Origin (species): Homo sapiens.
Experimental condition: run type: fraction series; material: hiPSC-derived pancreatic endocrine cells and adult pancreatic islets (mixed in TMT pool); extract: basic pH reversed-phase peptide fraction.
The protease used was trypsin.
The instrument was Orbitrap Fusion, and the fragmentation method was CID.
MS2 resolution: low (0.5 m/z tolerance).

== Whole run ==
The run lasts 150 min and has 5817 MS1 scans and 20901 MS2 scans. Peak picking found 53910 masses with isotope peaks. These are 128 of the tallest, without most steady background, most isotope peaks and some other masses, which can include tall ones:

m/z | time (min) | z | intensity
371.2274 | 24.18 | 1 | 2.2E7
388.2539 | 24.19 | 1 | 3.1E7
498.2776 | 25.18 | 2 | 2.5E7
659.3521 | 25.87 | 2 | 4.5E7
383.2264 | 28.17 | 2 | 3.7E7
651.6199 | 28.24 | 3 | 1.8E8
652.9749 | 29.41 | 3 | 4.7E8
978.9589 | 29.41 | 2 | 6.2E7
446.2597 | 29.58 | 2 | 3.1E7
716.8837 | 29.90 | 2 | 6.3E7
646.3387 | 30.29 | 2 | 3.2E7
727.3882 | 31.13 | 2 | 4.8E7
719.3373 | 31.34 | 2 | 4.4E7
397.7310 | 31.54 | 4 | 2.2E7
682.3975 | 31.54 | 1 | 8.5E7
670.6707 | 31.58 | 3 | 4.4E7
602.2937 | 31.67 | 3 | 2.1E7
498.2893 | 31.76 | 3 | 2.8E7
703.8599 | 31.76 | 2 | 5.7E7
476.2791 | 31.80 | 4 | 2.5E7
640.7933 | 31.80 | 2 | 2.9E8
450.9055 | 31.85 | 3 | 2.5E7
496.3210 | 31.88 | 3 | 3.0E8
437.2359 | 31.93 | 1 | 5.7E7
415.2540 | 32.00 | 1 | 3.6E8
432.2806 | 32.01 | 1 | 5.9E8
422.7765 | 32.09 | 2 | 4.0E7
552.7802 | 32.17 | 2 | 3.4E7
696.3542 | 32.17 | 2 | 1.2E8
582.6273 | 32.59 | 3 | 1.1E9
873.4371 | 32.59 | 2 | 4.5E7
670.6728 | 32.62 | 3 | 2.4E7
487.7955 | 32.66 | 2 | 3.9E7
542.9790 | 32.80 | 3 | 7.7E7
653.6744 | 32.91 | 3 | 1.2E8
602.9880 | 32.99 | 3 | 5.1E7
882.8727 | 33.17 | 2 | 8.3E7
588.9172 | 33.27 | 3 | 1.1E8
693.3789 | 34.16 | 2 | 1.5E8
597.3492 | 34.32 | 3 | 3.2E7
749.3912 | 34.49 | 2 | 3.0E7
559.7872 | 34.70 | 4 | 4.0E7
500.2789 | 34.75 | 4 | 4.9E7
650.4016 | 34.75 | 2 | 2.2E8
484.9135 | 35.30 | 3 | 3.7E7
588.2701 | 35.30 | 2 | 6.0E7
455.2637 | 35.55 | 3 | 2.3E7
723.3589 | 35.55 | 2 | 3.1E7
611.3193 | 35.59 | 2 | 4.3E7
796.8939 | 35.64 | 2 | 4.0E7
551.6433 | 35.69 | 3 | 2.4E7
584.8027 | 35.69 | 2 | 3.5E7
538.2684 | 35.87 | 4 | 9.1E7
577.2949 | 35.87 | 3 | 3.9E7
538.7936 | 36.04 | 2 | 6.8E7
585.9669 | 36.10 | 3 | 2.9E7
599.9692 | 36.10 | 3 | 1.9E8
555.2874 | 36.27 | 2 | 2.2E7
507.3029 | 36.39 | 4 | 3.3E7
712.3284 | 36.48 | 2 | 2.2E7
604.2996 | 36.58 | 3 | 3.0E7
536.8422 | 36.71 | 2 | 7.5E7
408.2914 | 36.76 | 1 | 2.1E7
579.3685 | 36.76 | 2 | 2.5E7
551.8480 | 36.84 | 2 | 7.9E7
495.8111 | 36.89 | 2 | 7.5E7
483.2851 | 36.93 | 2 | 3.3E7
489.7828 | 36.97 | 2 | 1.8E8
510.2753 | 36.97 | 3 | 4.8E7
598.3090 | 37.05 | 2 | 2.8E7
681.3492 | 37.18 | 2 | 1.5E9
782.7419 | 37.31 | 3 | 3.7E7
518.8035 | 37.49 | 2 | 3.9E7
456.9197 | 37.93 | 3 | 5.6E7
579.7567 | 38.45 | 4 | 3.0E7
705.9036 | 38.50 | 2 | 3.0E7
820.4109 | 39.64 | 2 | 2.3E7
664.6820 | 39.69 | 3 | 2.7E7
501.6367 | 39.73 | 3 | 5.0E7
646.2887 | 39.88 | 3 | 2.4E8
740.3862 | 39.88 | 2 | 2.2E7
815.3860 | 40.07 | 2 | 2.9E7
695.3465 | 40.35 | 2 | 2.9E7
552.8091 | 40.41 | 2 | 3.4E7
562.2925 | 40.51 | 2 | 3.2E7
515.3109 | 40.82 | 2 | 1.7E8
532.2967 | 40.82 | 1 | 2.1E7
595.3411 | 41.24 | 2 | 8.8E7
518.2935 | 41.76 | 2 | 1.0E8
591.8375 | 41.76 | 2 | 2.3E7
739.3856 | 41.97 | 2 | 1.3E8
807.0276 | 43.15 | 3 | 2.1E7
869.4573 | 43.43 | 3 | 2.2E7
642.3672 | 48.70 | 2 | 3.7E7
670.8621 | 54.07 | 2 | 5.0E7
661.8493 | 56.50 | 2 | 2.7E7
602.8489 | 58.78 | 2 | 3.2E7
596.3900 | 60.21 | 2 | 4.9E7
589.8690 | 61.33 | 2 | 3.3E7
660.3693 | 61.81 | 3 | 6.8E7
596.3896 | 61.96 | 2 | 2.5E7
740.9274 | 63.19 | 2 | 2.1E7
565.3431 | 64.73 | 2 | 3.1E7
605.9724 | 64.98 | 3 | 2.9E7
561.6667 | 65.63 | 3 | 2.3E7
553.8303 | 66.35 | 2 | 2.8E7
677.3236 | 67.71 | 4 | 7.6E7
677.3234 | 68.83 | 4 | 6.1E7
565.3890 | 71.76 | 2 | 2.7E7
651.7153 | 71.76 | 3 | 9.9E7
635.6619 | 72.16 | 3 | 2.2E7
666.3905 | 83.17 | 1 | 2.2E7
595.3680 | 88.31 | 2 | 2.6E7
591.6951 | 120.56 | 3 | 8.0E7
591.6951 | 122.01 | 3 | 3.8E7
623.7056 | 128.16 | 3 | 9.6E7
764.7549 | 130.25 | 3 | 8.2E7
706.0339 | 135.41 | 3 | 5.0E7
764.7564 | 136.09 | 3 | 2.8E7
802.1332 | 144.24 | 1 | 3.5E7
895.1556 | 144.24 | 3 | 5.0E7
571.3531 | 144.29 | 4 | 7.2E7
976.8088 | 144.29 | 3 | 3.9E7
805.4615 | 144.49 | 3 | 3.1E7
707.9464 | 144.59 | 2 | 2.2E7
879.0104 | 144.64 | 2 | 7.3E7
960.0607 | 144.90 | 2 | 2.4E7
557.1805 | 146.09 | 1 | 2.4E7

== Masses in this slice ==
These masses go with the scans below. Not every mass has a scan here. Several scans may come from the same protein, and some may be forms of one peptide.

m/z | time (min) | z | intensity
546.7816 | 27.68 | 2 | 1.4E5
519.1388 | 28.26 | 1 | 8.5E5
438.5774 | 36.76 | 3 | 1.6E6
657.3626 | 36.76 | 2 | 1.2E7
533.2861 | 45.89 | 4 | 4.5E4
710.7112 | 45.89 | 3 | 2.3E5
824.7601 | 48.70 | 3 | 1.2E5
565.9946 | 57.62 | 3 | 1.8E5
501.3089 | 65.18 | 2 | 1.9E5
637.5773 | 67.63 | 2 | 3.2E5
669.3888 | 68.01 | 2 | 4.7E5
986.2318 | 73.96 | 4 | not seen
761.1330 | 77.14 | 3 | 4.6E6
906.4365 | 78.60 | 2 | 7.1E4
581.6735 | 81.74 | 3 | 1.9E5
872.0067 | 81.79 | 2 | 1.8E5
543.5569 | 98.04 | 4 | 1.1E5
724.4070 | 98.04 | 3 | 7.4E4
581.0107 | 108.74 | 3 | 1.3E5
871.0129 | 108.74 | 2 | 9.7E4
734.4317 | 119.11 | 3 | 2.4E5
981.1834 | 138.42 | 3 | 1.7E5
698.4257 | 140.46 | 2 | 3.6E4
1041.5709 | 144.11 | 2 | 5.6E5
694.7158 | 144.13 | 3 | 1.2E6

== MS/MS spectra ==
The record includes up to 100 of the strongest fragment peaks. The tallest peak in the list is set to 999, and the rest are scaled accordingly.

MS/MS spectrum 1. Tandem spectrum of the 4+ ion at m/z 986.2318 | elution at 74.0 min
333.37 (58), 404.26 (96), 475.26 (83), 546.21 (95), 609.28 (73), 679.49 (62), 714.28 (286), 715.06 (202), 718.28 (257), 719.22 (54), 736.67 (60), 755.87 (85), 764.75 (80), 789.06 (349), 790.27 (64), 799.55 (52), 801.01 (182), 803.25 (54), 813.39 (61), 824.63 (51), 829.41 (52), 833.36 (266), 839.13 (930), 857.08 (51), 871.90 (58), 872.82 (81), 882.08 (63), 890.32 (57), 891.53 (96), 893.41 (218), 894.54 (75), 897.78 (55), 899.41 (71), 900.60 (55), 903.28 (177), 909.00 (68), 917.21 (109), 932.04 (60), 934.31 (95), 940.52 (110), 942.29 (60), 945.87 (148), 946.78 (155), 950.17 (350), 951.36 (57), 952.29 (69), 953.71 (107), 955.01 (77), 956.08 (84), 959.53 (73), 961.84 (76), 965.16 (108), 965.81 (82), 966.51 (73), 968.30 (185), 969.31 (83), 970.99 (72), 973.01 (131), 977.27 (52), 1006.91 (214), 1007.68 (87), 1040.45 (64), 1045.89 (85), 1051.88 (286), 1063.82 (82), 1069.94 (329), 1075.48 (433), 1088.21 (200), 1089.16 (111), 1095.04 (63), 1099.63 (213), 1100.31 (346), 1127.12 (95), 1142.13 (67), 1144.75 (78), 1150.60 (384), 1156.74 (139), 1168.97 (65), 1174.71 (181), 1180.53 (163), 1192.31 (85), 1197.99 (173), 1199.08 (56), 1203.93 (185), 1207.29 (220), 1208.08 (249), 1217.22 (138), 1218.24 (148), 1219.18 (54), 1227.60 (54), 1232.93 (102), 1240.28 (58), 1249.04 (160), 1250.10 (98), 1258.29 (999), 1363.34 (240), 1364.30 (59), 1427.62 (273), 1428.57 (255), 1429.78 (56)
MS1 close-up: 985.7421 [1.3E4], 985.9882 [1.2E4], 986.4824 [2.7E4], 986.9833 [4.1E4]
Peak annotations:
404.26 → y4
475.26 → y5
546.21 → y6
718.28 → y8
789.06 → y9
917.21 → y10
1088.21 → y12
1217.22 → y13
609.28 → y13^2
714.28 → y15^2
764.75 → y16^2
872.82 → y18^2
965.16 → y20^2
801.01 → b12^2
893.41 → b14^2
950.17 → b15^2
1006.91 → b16^2
1100.31 → b18^2
1150.60 → b19^2
1258.29 → b21^2
1363.34 → b23^2
1069.94 → y22-18^2
952.29 → b6-18
1040.45 → b7-17
1249.04 → b21-18^2
1427.62 → y15 or b24^2
719.22 → y8 isotope
1089.16 → y12 isotope
Potential peptides:
* [TMT6plex]-EIQQELSSGRNEGQLNGETNTPIEGNQAGDAAASAR [confident]

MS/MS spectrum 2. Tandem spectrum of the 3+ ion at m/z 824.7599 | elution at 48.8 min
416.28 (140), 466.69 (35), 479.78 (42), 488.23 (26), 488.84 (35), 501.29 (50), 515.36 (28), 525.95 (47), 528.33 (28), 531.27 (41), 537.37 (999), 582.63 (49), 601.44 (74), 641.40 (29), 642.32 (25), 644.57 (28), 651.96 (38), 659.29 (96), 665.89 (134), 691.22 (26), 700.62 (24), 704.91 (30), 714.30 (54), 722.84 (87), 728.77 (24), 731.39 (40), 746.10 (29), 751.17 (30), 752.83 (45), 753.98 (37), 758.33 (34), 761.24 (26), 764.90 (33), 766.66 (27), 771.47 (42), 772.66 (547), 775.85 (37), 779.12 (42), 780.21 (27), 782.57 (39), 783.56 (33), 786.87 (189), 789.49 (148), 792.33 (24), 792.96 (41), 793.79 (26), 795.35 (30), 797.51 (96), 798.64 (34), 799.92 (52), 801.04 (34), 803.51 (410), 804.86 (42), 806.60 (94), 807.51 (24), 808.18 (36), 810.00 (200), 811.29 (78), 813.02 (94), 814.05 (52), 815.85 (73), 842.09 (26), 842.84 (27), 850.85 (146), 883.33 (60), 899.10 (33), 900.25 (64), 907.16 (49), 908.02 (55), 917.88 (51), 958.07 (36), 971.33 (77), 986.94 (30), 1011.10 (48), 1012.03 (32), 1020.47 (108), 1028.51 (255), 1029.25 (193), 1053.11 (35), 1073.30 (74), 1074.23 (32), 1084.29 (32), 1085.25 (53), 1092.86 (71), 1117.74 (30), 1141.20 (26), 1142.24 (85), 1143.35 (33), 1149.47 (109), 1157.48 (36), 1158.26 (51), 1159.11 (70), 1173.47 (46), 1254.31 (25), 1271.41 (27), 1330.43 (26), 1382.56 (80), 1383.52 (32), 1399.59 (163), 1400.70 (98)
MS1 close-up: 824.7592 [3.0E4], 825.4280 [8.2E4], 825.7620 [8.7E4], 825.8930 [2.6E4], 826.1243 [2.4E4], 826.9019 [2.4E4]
Peak annotations:
416.28 → y3
531.27 → y4
659.29 → y5
772.66 → y6
1028.51 → y8
1399.59 → y11
515.36 → b2
537.37 → b7^2
665.89 → b9^2
722.84 → b10^2
786.87 → b11^2
850.85 → b12^2
1029.25 → b15^2
1149.47 → b17^2
1382.56 → y11-17
1020.47 → b15-17^2 or b15-18^2
1383.52 → y11-17 isotope
1400.70 → y11 isotope
Potential peptides:
* [TMT6plex]-ERTQTLDQENQQLQDQLR [confident]

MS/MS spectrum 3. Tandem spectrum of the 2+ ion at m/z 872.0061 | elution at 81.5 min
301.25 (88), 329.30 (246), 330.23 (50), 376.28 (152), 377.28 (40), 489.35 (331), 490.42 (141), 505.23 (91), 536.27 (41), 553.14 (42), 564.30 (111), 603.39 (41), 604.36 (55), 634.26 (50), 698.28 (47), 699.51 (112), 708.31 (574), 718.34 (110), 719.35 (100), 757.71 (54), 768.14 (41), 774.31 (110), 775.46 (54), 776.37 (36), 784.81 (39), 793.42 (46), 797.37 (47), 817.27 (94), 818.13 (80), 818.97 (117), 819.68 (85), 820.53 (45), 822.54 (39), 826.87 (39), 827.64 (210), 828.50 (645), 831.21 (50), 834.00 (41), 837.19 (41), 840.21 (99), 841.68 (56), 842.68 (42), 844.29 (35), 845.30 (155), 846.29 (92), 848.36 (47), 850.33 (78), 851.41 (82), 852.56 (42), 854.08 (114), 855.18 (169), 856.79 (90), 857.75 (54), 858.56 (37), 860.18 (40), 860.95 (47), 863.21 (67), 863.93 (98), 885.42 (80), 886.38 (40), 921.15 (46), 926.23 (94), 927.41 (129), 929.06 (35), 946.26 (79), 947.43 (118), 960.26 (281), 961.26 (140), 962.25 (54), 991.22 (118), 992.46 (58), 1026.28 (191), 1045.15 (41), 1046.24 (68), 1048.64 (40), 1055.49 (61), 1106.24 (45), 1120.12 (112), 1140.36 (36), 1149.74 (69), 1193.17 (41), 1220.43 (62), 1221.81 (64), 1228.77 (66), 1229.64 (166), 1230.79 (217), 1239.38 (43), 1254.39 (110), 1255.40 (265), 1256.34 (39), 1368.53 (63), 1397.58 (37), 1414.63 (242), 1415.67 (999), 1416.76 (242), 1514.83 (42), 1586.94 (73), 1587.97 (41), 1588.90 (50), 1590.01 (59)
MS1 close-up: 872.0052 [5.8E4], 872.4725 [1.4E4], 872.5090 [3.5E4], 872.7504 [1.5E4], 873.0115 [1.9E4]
Peak annotations:
376.28 → y1
489.35 → y2
604.36 → y3
718.34 → y4
817.27 → y5
1414.63 → y11
708.31 → y11^2
329.30 → b1
698.28 → b5
797.37 → b6
301.25 → a1
377.28 → y1 isotope
490.42 → y2 isotope
Potential peptides:
* [TMT6plex]-VPGSQVEVNDIK[TMT6plex] [confident]

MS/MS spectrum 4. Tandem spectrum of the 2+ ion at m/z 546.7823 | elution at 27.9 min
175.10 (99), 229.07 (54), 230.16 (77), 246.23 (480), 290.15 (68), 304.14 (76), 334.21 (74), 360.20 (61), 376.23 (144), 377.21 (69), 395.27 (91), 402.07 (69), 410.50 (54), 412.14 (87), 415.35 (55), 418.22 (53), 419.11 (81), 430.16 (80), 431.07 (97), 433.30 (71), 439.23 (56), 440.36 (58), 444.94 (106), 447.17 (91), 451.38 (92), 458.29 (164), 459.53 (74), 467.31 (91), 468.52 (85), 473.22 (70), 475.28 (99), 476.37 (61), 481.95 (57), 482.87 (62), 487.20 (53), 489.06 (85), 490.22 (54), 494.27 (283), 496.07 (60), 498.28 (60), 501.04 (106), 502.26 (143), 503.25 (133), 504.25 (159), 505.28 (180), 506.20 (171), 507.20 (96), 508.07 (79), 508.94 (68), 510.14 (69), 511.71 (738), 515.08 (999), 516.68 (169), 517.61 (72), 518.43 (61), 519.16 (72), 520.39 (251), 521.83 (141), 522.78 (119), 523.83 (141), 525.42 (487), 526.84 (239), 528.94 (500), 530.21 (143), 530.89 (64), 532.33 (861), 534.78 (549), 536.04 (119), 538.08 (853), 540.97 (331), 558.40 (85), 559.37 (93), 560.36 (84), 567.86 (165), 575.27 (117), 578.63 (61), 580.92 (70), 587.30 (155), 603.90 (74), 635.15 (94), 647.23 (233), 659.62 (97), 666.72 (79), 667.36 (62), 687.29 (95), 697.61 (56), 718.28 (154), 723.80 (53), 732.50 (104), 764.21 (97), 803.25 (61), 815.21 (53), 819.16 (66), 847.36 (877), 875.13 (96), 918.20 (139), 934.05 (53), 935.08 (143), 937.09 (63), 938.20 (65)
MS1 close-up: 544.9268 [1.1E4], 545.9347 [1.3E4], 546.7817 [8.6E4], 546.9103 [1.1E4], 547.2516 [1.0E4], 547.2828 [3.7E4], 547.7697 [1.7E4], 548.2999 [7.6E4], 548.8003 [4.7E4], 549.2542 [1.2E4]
Peak annotations:
175.10 → y1
246.23 → y2
506.20 → y4
635.15 → y5
764.21 → y6
458.29 → b2
587.30 → b3
718.28 → b4
847.36 → b5
229.07 → y2-17
559.37 → a3
538.08 → p-18^2
Potential peptides:
* [TMT6plex]-VEEMEAR [fairly confident]

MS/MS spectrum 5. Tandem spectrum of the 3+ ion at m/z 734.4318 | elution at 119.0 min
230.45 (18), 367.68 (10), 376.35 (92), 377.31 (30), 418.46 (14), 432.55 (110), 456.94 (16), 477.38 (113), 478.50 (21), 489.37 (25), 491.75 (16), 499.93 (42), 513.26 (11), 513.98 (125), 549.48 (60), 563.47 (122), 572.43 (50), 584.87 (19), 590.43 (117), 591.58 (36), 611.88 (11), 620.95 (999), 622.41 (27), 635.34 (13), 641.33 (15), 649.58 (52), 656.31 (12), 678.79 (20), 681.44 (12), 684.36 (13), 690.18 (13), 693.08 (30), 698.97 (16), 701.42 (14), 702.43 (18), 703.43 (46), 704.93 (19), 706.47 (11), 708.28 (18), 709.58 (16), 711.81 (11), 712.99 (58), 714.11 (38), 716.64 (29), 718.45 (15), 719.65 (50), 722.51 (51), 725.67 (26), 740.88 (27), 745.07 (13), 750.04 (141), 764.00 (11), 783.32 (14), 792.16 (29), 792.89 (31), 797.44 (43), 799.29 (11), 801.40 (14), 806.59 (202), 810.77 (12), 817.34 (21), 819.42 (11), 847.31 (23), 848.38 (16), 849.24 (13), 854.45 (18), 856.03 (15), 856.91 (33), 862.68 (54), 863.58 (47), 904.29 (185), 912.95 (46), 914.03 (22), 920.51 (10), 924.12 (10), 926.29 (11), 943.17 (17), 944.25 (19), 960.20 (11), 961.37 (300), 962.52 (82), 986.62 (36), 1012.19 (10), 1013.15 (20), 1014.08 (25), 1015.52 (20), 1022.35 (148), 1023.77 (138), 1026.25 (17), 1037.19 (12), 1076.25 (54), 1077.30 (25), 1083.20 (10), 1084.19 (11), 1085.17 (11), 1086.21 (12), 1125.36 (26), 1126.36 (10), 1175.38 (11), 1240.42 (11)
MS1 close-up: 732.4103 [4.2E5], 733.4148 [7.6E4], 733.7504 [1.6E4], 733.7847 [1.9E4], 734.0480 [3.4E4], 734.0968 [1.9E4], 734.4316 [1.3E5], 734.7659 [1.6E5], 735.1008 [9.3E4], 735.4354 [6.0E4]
Peak annotations:
376.35 → y1
477.38 → y2
590.43 → y3
703.43 → y4
817.34 → y5
961.37 → y7
912.95 → y12^2
432.55 → b3^2
513.98 → b4^2
563.47 → b5^2
620.95 → b6^2
649.58 → b7^2
693.08 → b8^2
750.04 → b9^2
806.59 → b10^2
572.43 → y3-18
740.88 → b9-18^2
797.44 → b10-18^2
478.50 → y2 isotope
591.58 → y3 isotope
962.52 → y7 isotope
Potential peptides:
* [TMT6plex]-FK[TMT6plex]EYVN[Deamidated]GSNLITK[TMT6plex] [confident]

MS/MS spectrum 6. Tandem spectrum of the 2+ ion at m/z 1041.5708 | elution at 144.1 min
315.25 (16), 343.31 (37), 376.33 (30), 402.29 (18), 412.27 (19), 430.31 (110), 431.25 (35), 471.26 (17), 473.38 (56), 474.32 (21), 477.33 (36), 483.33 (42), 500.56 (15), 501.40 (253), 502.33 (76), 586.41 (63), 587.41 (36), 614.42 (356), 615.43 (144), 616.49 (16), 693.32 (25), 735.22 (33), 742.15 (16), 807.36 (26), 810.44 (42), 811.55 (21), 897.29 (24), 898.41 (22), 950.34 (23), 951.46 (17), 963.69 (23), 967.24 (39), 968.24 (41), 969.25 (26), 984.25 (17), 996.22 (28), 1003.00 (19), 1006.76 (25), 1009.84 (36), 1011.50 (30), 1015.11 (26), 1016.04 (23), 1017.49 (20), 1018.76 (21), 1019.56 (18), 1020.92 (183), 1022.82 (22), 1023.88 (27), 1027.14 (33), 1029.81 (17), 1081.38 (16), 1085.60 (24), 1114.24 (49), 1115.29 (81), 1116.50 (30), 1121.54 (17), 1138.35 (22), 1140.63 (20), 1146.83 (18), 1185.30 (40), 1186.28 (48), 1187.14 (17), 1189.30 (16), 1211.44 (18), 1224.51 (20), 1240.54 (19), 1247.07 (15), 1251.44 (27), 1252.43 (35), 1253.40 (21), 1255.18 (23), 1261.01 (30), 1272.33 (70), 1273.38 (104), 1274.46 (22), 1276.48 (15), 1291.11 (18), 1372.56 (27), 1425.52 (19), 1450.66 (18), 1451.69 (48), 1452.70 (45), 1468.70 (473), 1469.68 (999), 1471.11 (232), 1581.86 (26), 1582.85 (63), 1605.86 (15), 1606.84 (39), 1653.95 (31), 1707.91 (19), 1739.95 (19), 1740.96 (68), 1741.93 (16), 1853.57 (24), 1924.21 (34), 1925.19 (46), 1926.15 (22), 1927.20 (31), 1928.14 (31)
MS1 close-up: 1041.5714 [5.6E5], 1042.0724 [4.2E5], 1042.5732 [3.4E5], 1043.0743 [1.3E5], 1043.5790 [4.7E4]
Peak annotations:
477.33 → y2
807.36 → y5
967.24 → y6
1114.24 → y7
1185.30 → y8
1272.33 → y9
1468.70 → y11
430.31 → b2
501.40 → b3
614.42 → b4
810.44 → b6
897.29 → b7
968.24 → b8
1115.29 → b9
483.33 → b3-18
1372.56 → b11-17
431.25 → b2 isotope
502.33 → b3 isotope
615.43 → b4 isotope
811.55 → b6 isotope
969.25 → b8 isotope
Potential peptides:
* [TMT6plex]-LSAIPVSAFC[Carbamidomethyl]NSETK[TMT6plex] [confident]

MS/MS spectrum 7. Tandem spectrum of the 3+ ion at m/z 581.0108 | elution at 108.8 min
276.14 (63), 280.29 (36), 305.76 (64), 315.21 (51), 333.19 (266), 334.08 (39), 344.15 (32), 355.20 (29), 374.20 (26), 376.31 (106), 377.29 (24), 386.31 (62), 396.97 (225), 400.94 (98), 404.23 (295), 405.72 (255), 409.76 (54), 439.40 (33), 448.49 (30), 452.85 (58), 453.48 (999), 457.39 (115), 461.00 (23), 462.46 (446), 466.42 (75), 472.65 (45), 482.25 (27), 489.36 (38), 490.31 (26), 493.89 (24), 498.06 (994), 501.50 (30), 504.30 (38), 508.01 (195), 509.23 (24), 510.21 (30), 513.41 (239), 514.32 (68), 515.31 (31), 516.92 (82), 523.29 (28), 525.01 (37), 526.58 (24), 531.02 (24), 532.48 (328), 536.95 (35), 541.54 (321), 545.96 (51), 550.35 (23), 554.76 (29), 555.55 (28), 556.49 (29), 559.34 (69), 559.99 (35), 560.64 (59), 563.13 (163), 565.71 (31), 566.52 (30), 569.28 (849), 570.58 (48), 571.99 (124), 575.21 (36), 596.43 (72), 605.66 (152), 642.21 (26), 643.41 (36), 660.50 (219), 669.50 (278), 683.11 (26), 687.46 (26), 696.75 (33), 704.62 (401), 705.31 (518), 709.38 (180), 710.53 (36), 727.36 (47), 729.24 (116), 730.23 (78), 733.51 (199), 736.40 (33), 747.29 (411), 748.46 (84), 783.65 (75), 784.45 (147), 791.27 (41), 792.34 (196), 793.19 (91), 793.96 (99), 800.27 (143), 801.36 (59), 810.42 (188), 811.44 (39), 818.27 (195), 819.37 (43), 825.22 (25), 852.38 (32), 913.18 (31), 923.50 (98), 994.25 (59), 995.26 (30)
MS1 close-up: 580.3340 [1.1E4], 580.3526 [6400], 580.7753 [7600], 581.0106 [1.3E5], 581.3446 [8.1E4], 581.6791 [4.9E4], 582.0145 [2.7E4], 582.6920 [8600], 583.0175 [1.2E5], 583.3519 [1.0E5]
Peak annotations:
276.14 → y2
333.19 → y3
404.23 → y4
747.29 → y7
818.27 → y8
516.92 → y10^2
513.41 → b3
709.38 → b5
810.42 → b6
923.50 → b7
462.46 → b7^2
498.06 → b8^2
541.54 → b9^2
605.66 → b10^2
669.50 → b11^2
705.31 → b12^2
733.51 → b13^2
784.45 → b14^2
400.94 → y8-18^2
457.39 → y9-18^2
453.48 → b7-18^2
532.48 → y5 or b9-18^2
660.50 → y6 or b11-18^2
710.53 → b5 isotope
748.46 → y7 isotope
811.44 → b6 isotope
819.37 → y8 isotope
Potential peptides:
* [TMT6plex]-LAVPVTLASQQAGTR [confident]

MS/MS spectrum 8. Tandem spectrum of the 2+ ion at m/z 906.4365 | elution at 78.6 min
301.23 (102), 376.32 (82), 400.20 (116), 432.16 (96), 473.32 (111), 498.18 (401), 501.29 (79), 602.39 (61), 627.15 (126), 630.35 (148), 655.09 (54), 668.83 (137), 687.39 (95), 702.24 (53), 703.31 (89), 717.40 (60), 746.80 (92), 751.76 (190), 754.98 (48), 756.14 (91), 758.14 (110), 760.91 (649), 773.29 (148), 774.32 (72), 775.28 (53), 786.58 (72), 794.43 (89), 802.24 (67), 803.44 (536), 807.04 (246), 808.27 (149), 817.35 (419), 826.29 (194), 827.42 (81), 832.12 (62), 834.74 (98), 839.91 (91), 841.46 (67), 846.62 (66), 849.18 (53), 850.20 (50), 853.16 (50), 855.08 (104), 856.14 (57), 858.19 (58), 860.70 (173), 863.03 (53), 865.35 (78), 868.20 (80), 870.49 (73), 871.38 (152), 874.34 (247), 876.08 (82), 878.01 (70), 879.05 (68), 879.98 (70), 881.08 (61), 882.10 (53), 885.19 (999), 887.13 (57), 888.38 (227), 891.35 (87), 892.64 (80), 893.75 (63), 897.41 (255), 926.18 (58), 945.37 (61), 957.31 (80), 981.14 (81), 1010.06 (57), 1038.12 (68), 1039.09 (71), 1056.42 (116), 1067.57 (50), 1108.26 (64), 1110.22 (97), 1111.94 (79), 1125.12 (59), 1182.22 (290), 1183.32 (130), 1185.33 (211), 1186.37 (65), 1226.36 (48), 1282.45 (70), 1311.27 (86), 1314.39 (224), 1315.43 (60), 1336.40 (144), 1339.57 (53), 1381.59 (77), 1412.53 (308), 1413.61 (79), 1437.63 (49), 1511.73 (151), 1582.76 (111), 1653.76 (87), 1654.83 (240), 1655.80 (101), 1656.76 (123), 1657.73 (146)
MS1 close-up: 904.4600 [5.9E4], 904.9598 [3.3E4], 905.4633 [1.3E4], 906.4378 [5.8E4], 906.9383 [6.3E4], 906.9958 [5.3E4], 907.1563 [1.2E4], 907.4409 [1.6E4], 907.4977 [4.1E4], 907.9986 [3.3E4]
Peak annotations:
627.15 → y5
756.14 → y6
855.08 → y7
926.18 → y8
1182.22 → y11
1311.27 → y12
1412.53 → y13
1511.73 → y14
301.23 → b1
400.20 → b2
501.29 → b3
630.35 → b4
687.39 → b5
758.14 → b6
957.31 → b8
1056.42 → b9
1185.33 → b10
1336.40 → b11
1108.26 → y10-17
868.20 → b7-18
473.32 → a3
897.41 → p-18^2
856.14 → y7 isotope
1183.32 → y11 isotope
1186.37 → b10 isotope
1413.61 → y13 isotope
Potential peptides:
* [TMT6plex]-AVTEGAQAVEEPSIC[Carbamidomethyl] with a sodium ion in place of a proton (+21.982 Da); the site is not settled [fairly confident]

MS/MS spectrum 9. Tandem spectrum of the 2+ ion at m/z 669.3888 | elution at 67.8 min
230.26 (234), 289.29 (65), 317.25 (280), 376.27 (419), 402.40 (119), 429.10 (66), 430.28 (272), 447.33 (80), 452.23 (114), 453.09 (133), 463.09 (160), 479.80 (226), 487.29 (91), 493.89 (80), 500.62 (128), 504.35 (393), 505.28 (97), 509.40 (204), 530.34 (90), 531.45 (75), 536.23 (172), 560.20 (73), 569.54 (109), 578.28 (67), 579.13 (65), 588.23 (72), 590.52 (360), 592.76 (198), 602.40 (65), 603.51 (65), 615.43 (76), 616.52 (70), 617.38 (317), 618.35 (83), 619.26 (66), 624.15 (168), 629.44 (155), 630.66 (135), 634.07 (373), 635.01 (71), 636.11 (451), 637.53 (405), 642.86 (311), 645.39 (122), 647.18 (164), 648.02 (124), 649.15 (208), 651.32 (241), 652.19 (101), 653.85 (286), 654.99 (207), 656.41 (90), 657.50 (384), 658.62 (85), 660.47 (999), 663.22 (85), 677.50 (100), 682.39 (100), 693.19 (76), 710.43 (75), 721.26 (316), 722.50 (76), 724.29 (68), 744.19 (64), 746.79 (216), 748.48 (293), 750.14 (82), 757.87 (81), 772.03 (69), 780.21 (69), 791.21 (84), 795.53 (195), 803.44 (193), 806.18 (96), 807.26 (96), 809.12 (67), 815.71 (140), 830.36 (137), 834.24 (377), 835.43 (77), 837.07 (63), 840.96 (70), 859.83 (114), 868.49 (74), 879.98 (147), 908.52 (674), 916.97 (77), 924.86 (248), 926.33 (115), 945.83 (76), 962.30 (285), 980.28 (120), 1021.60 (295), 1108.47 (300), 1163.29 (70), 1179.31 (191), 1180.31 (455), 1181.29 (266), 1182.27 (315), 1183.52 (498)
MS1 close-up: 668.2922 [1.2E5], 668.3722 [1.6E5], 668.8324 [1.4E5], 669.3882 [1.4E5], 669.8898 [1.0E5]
Peak annotations:
376.27 → y1
504.35 → y2
617.38 → y3
748.48 → y4
908.52 → y5
1021.60 → y6
317.25 → b1
430.28 → b2
590.52 → b3
721.26 → b4
487.29 → y2-17
289.29 → a1
660.47 → p-18^2
505.28 → y2 isotope
618.35 → y3 isotope
Potential peptides:
* [TMT6plex]-SIC[Carbamidomethyl]MIQK[TMT6plex] [fairly confident]
* [TMT6plex]-SIC[Carbamidomethyl]IMQK[TMT6plex] [doubtful]
The evidence is split between these peptides.

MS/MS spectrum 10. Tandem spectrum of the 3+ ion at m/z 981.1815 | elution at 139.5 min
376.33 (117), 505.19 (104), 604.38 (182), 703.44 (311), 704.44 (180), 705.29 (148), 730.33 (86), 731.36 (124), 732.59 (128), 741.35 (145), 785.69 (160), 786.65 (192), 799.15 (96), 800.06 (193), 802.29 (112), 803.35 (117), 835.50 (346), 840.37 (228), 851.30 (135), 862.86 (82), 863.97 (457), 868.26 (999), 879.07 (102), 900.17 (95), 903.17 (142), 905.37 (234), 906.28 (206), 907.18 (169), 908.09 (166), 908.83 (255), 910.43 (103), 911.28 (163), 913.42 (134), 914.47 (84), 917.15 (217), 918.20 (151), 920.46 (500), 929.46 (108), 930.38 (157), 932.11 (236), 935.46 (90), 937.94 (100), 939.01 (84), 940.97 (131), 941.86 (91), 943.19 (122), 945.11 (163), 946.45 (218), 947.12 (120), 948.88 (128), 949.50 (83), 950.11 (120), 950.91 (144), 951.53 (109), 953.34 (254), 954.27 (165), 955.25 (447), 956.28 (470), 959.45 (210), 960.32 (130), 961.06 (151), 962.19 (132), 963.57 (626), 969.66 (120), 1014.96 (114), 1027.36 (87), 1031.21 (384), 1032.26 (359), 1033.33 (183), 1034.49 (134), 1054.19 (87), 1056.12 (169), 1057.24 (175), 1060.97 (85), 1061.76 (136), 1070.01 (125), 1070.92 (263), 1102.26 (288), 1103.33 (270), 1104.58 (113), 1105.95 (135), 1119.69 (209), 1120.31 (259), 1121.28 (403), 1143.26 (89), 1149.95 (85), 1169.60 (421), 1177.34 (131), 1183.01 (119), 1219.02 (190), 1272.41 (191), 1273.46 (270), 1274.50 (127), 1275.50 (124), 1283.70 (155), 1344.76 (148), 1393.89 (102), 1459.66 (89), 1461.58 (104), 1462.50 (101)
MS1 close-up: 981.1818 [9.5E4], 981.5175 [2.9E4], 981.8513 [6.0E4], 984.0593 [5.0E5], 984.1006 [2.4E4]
Peak annotations:
505.19 → y2
703.44 → y4
802.29 → y5
930.38 → y6
1031.21 → y7
1102.26 → y8
1272.41 → y10
955.25 → y16^2
1105.95 → y18^2
917.15 → b6
835.50 → b13^2
863.97 → b14^2
920.46 → b15^2
956.28 → b16^2
1119.69 → b19^2
1169.60 → b20^2
1219.02 → b21^2
704.44 → y4 isotope
918.20 → b6 isotope
Potential peptides:
* [TMT6plex]-GETTLWN[Deamidated]PGC[Carbamidomethyl]DHAGIATQVVVEK[TMT6plex] [fairly confident]

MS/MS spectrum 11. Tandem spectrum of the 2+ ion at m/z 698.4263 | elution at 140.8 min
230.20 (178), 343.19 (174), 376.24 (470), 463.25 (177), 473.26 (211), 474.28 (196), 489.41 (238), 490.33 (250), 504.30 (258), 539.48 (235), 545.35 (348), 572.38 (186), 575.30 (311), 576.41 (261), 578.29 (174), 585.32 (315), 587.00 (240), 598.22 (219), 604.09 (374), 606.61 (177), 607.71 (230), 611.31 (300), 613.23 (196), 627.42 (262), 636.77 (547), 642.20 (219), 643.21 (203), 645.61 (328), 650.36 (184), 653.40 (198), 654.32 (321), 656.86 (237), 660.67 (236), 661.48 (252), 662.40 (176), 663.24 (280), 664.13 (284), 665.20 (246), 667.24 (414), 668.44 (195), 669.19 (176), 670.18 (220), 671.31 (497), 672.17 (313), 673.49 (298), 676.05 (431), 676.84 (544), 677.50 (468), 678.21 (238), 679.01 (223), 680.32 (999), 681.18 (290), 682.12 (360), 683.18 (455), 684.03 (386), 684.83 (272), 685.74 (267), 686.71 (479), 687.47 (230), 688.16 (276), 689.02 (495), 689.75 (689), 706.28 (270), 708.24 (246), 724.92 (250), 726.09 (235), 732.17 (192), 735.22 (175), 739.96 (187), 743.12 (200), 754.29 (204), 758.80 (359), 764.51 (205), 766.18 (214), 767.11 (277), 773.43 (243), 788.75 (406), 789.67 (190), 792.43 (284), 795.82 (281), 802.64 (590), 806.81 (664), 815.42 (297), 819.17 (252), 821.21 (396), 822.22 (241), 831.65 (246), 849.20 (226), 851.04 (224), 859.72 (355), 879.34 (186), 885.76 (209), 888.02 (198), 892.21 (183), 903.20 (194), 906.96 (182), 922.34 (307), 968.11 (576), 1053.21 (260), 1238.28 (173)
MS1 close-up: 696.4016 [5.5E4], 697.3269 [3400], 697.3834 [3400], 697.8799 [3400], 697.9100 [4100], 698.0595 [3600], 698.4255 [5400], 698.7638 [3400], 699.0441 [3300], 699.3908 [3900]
Peak annotations:
376.24 → y1
504.30 → y3
575.30 → y4
922.34 → y7
343.19 → b1
545.35 → b3
708.24 → b4
689.75 → p-18^2
Potential peptides:
* [TMT6plex]-LMAYLAGAK[TMT6plex] [fairly confident]

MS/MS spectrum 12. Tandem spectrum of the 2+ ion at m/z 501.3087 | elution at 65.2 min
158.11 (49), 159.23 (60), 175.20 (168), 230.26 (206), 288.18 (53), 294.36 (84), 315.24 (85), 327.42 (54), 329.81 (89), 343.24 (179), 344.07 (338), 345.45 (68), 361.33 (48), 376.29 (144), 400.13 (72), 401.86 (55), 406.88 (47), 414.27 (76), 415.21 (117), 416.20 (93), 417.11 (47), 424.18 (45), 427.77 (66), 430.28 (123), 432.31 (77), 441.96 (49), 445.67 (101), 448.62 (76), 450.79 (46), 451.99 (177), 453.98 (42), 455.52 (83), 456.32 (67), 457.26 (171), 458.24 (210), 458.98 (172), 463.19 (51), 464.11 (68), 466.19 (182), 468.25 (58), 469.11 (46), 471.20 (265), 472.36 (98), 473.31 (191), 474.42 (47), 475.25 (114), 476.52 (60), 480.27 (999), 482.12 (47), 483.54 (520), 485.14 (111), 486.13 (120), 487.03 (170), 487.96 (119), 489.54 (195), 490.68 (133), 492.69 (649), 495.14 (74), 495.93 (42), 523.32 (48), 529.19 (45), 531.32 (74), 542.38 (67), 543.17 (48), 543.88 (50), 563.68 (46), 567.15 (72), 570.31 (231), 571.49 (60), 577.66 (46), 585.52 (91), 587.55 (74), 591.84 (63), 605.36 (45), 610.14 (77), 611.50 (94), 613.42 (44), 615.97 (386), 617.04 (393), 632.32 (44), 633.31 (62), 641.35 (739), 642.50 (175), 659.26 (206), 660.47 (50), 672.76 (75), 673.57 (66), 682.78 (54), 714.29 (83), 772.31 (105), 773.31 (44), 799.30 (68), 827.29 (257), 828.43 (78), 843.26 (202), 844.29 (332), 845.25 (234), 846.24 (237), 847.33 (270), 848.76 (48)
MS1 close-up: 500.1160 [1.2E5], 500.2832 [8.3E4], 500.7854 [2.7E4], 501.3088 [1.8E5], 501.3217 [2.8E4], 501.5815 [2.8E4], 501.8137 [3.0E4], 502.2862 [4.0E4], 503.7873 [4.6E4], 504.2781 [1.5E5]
Peak annotations:
175.20 → y1
288.18 → y2
458.24 → y4
473.31 → b2
714.29 → b5
827.29 → b6
492.69 → p-18^2
474.42 → b2 isotope
828.43 → b6 isotope
Potential peptides:
* [TMT6plex]-GWALGIR [fairly confident]

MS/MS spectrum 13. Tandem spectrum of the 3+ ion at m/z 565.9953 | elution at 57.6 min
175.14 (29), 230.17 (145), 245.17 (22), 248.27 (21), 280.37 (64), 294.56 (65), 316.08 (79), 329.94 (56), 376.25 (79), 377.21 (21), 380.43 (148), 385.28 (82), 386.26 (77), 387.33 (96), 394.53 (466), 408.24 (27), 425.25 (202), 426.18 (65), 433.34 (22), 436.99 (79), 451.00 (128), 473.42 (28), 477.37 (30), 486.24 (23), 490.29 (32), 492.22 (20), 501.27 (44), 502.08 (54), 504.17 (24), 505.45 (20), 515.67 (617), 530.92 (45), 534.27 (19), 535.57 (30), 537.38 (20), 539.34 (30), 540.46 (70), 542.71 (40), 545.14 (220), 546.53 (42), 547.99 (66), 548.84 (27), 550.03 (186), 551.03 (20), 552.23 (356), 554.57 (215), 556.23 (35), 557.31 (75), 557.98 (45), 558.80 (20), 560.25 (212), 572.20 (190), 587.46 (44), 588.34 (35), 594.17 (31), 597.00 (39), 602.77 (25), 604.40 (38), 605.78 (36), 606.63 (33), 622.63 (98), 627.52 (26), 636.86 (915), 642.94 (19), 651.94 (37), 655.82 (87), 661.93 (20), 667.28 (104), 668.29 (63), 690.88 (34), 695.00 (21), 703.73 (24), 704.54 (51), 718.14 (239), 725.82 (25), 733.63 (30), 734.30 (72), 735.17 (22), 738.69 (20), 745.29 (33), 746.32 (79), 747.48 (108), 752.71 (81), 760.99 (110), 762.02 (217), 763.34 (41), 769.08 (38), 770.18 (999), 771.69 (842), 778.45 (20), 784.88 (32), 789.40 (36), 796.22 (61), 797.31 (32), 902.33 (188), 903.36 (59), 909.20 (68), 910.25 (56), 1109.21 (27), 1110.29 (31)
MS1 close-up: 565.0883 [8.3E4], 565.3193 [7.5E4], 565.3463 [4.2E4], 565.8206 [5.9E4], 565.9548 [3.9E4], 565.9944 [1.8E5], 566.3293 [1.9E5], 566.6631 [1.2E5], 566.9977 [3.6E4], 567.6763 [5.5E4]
Peak annotations:
175.14 → y1
425.25 → y3
667.28 → y5
587.46 → b1
394.53 → b3^2
451.00 → b4^2
515.67 → b5^2
572.20 → b6^2
636.86 → b7^2
718.14 → b8^2
752.71 → b9-18^2
560.25 → p-18^3
426.18 → y3 isotope
Potential peptides:
* [TMT6plex]-K[TMT6plex]AEIELEYSR [confident]

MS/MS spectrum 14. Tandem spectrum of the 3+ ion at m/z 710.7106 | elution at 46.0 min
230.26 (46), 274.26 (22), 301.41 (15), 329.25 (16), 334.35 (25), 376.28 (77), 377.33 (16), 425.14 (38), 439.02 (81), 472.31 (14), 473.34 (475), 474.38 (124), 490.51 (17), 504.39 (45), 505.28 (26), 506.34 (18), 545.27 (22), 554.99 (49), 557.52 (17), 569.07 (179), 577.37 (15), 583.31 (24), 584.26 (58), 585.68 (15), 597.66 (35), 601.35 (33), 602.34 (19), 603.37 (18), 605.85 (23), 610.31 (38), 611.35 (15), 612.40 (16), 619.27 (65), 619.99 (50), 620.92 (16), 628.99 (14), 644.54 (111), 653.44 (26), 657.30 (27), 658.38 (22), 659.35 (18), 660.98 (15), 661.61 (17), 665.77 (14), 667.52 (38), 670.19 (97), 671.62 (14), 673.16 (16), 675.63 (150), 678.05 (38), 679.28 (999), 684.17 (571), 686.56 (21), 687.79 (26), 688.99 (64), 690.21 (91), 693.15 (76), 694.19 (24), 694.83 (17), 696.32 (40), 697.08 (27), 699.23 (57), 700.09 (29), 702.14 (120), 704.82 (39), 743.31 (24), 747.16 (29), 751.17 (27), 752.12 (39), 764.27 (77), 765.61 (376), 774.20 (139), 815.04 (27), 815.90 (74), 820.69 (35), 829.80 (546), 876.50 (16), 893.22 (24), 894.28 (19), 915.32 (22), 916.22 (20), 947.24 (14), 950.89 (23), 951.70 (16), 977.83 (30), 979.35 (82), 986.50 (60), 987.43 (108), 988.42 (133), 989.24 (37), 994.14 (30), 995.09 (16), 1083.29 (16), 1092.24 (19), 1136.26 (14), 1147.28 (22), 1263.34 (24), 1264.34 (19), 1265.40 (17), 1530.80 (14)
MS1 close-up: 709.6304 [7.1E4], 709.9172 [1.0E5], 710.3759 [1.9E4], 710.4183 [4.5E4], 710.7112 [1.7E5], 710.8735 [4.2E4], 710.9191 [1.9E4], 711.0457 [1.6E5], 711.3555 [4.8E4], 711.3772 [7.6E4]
Peak annotations:
376.28 → y1
473.34 → y2
601.35 → y3
504.39 → b4^2
569.07 → b5^2
684.17 → b7^2
765.61 → b8^2
829.80 → b9^2
583.31 → y3-18
439.02 → b3^2 or y5-17^2
704.82 → p-18^3
377.33 → y1 isotope
474.38 → y2 isotope
Potential peptides:
* [TMT6plex]-K[TMT6plex]C[Carbamidomethyl]EMETEYQPK[TMT6plex] [confident]

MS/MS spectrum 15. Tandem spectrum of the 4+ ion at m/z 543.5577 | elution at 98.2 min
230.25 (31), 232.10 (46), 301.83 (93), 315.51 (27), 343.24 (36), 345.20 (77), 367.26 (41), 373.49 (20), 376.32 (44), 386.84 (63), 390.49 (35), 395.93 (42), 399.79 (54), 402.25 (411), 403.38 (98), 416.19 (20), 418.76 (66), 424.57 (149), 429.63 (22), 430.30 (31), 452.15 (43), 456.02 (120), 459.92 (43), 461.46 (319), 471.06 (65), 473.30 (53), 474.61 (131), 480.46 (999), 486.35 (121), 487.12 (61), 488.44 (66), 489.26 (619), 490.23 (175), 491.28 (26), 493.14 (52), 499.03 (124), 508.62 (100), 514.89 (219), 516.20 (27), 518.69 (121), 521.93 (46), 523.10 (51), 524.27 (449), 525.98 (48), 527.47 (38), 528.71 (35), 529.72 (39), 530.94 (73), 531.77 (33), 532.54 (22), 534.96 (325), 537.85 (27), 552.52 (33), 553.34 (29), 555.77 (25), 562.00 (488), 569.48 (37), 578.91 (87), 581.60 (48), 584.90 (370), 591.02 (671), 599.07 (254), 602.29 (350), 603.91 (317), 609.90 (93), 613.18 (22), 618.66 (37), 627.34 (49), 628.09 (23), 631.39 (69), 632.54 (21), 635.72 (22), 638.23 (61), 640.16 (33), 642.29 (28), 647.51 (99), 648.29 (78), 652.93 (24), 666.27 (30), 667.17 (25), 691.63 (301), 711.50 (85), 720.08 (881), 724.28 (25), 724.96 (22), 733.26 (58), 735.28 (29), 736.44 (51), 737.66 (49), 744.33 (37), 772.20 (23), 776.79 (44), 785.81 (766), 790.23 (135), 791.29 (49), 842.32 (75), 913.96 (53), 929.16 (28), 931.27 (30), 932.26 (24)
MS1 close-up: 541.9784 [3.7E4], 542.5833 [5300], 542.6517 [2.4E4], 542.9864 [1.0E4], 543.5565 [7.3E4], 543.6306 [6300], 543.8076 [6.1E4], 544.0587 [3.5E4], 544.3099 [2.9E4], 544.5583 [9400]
Peak annotations:
232.10 → y2
345.20 → y3
402.25 → y4
489.26 → y5
602.29 → y6
301.83 → y6^2
790.23 → y8
343.24 → b1
486.35 → b6^2
534.96 → b7^2
599.07 → b8^2
691.63 → b10^2
461.46 → b10^3
720.08 → b11^2
785.81 → b12^2
524.27 → b12^3
562.00 → b13^3
591.02 → b14^3
609.90 → b15^3
647.51 → b16^3
480.46 → b2 or b11^3
403.38 → y4 isotope
490.23 → y5 isotope
791.29 → y8 isotope
Potential peptides:
* [TMT6plex]-IHQHILPQGQGMLSGIGR [confident]

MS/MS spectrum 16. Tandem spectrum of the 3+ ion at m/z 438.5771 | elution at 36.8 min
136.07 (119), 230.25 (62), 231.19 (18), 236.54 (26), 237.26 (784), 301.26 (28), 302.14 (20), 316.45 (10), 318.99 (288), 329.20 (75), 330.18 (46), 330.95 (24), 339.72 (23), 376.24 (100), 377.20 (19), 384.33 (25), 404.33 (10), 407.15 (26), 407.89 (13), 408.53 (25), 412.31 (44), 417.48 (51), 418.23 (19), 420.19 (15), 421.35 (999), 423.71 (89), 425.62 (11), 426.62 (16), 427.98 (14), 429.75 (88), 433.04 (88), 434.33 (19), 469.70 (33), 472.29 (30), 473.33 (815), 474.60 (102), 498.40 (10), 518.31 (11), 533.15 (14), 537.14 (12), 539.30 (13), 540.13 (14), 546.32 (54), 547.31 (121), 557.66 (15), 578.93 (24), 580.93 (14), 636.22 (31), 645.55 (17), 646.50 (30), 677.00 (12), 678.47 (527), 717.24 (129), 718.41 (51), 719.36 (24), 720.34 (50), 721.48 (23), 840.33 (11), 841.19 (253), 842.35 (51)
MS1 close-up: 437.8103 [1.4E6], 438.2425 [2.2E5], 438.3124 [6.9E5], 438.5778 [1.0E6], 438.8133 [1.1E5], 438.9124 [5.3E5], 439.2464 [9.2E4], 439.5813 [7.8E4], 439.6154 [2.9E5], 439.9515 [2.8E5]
Peak annotations:
376.24 → y1
473.33 → y2
237.26 → y2^2
636.22 → y3
318.99 → y3^2
384.33 → y4^2
547.31 → b3
678.47 → b4
339.72 → b4^2
841.19 → b5
421.35 → b5^2
412.31 → b5-18^2
136.07 → immonium Y
377.20 → y1 isotope
842.35 → b5 isotope
Potential peptides:
* [TMT6plex]-ESTMYPK[TMT6plex] [confident]

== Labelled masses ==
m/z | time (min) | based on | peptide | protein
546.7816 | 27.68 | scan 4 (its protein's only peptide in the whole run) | [TMT6plex]-VEEMEAR | PRKAA2 (rests on one peptide)
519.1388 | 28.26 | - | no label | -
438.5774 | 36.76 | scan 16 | [TMT6plex]-ESTMYPK[TMT6plex] | RCC2
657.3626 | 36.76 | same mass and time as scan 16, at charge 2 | [TMT6plex]-ESTMYPK[TMT6plex] | RCC2
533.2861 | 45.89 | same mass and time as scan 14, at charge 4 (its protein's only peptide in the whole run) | [TMT6plex]-K[TMT6plex]C[Carbamidomethyl]EMETEYQPK[TMT6plex] | PABIR1 (rests on one peptide)
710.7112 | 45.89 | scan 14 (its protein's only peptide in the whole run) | [TMT6plex]-K[TMT6plex]C[Carbamidomethyl]EMETEYQPK[TMT6plex] | PABIR1 (rests on one peptide)
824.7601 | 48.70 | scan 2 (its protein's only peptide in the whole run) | [TMT6plex]-ERTQTLDQENQQLQDQLR | KIFC1 (rests on one peptide)
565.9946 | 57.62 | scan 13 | [TMT6plex]-K[TMT6plex]AEIELEYSR | SRGAP3
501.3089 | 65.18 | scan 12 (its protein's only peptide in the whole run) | [TMT6plex]-GWALGIR | PAPPA2 (rests on one peptide)
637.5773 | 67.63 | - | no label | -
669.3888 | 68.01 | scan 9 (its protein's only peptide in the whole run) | [TMT6plex]-SIC[Carbamidomethyl]MIQK[TMT6plex] | MSTO1 (rests on one peptide)
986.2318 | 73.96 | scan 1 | [TMT6plex]-EIQQELSSGRNEGQLNGETNTPIEGNQAGDAAASAR | SON
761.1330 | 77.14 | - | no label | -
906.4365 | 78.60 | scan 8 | [TMT6plex]-AVTEGAQAVEEPSIC[Carbamidomethyl] + a sodium ion in place of a proton (+21.982 Da) (site open) | NDUFS1
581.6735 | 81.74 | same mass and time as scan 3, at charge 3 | [TMT6plex]-VPGSQVEVNDIK[TMT6plex] | SRGAP3
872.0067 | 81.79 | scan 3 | [TMT6plex]-VPGSQVEVNDIK[TMT6plex] | SRGAP3
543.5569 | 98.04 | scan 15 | [TMT6plex]-IHQHILPQGQGMLSGIGR | NUP133
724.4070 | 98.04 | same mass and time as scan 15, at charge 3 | [TMT6plex]-IHQHILPQGQGMLSGIGR | NUP133
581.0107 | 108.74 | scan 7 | [TMT6plex]-LAVPVTLASQQAGTR | ARID3B
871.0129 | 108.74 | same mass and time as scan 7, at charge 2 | [TMT6plex]-LAVPVTLASQQAGTR | ARID3B
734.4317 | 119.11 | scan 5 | [TMT6plex]-FK[TMT6plex]EYVN[Deamidated]GSNLITK[TMT6plex] | SRGAP3
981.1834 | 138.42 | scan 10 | [TMT6plex]-GETTLWN[Deamidated]PGC[Carbamidomethyl]DHAGIATQVVVEK[TMT6plex] | VARS1
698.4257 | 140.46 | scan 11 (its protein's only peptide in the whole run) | [TMT6plex]-LMAYLAGAK[TMT6plex] | PAXIP1 (rests on one peptide)
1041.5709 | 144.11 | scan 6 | [TMT6plex]-LSAIPVSAFC[Carbamidomethyl]NSETK[TMT6plex] | KYAT3
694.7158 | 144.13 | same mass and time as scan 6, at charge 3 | [TMT6plex]-LSAIPVSAFC[Carbamidomethyl]NSETK[TMT6plex] | KYAT3

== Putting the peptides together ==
- Scans 3, 5 and 13: 3 peptides of SLIT-ROBO Rho GTPase-activating protein 3 (SRGAP3, O43295). These scans cover residues 56-65, 443-455 and 543-554 of its 1099 residues.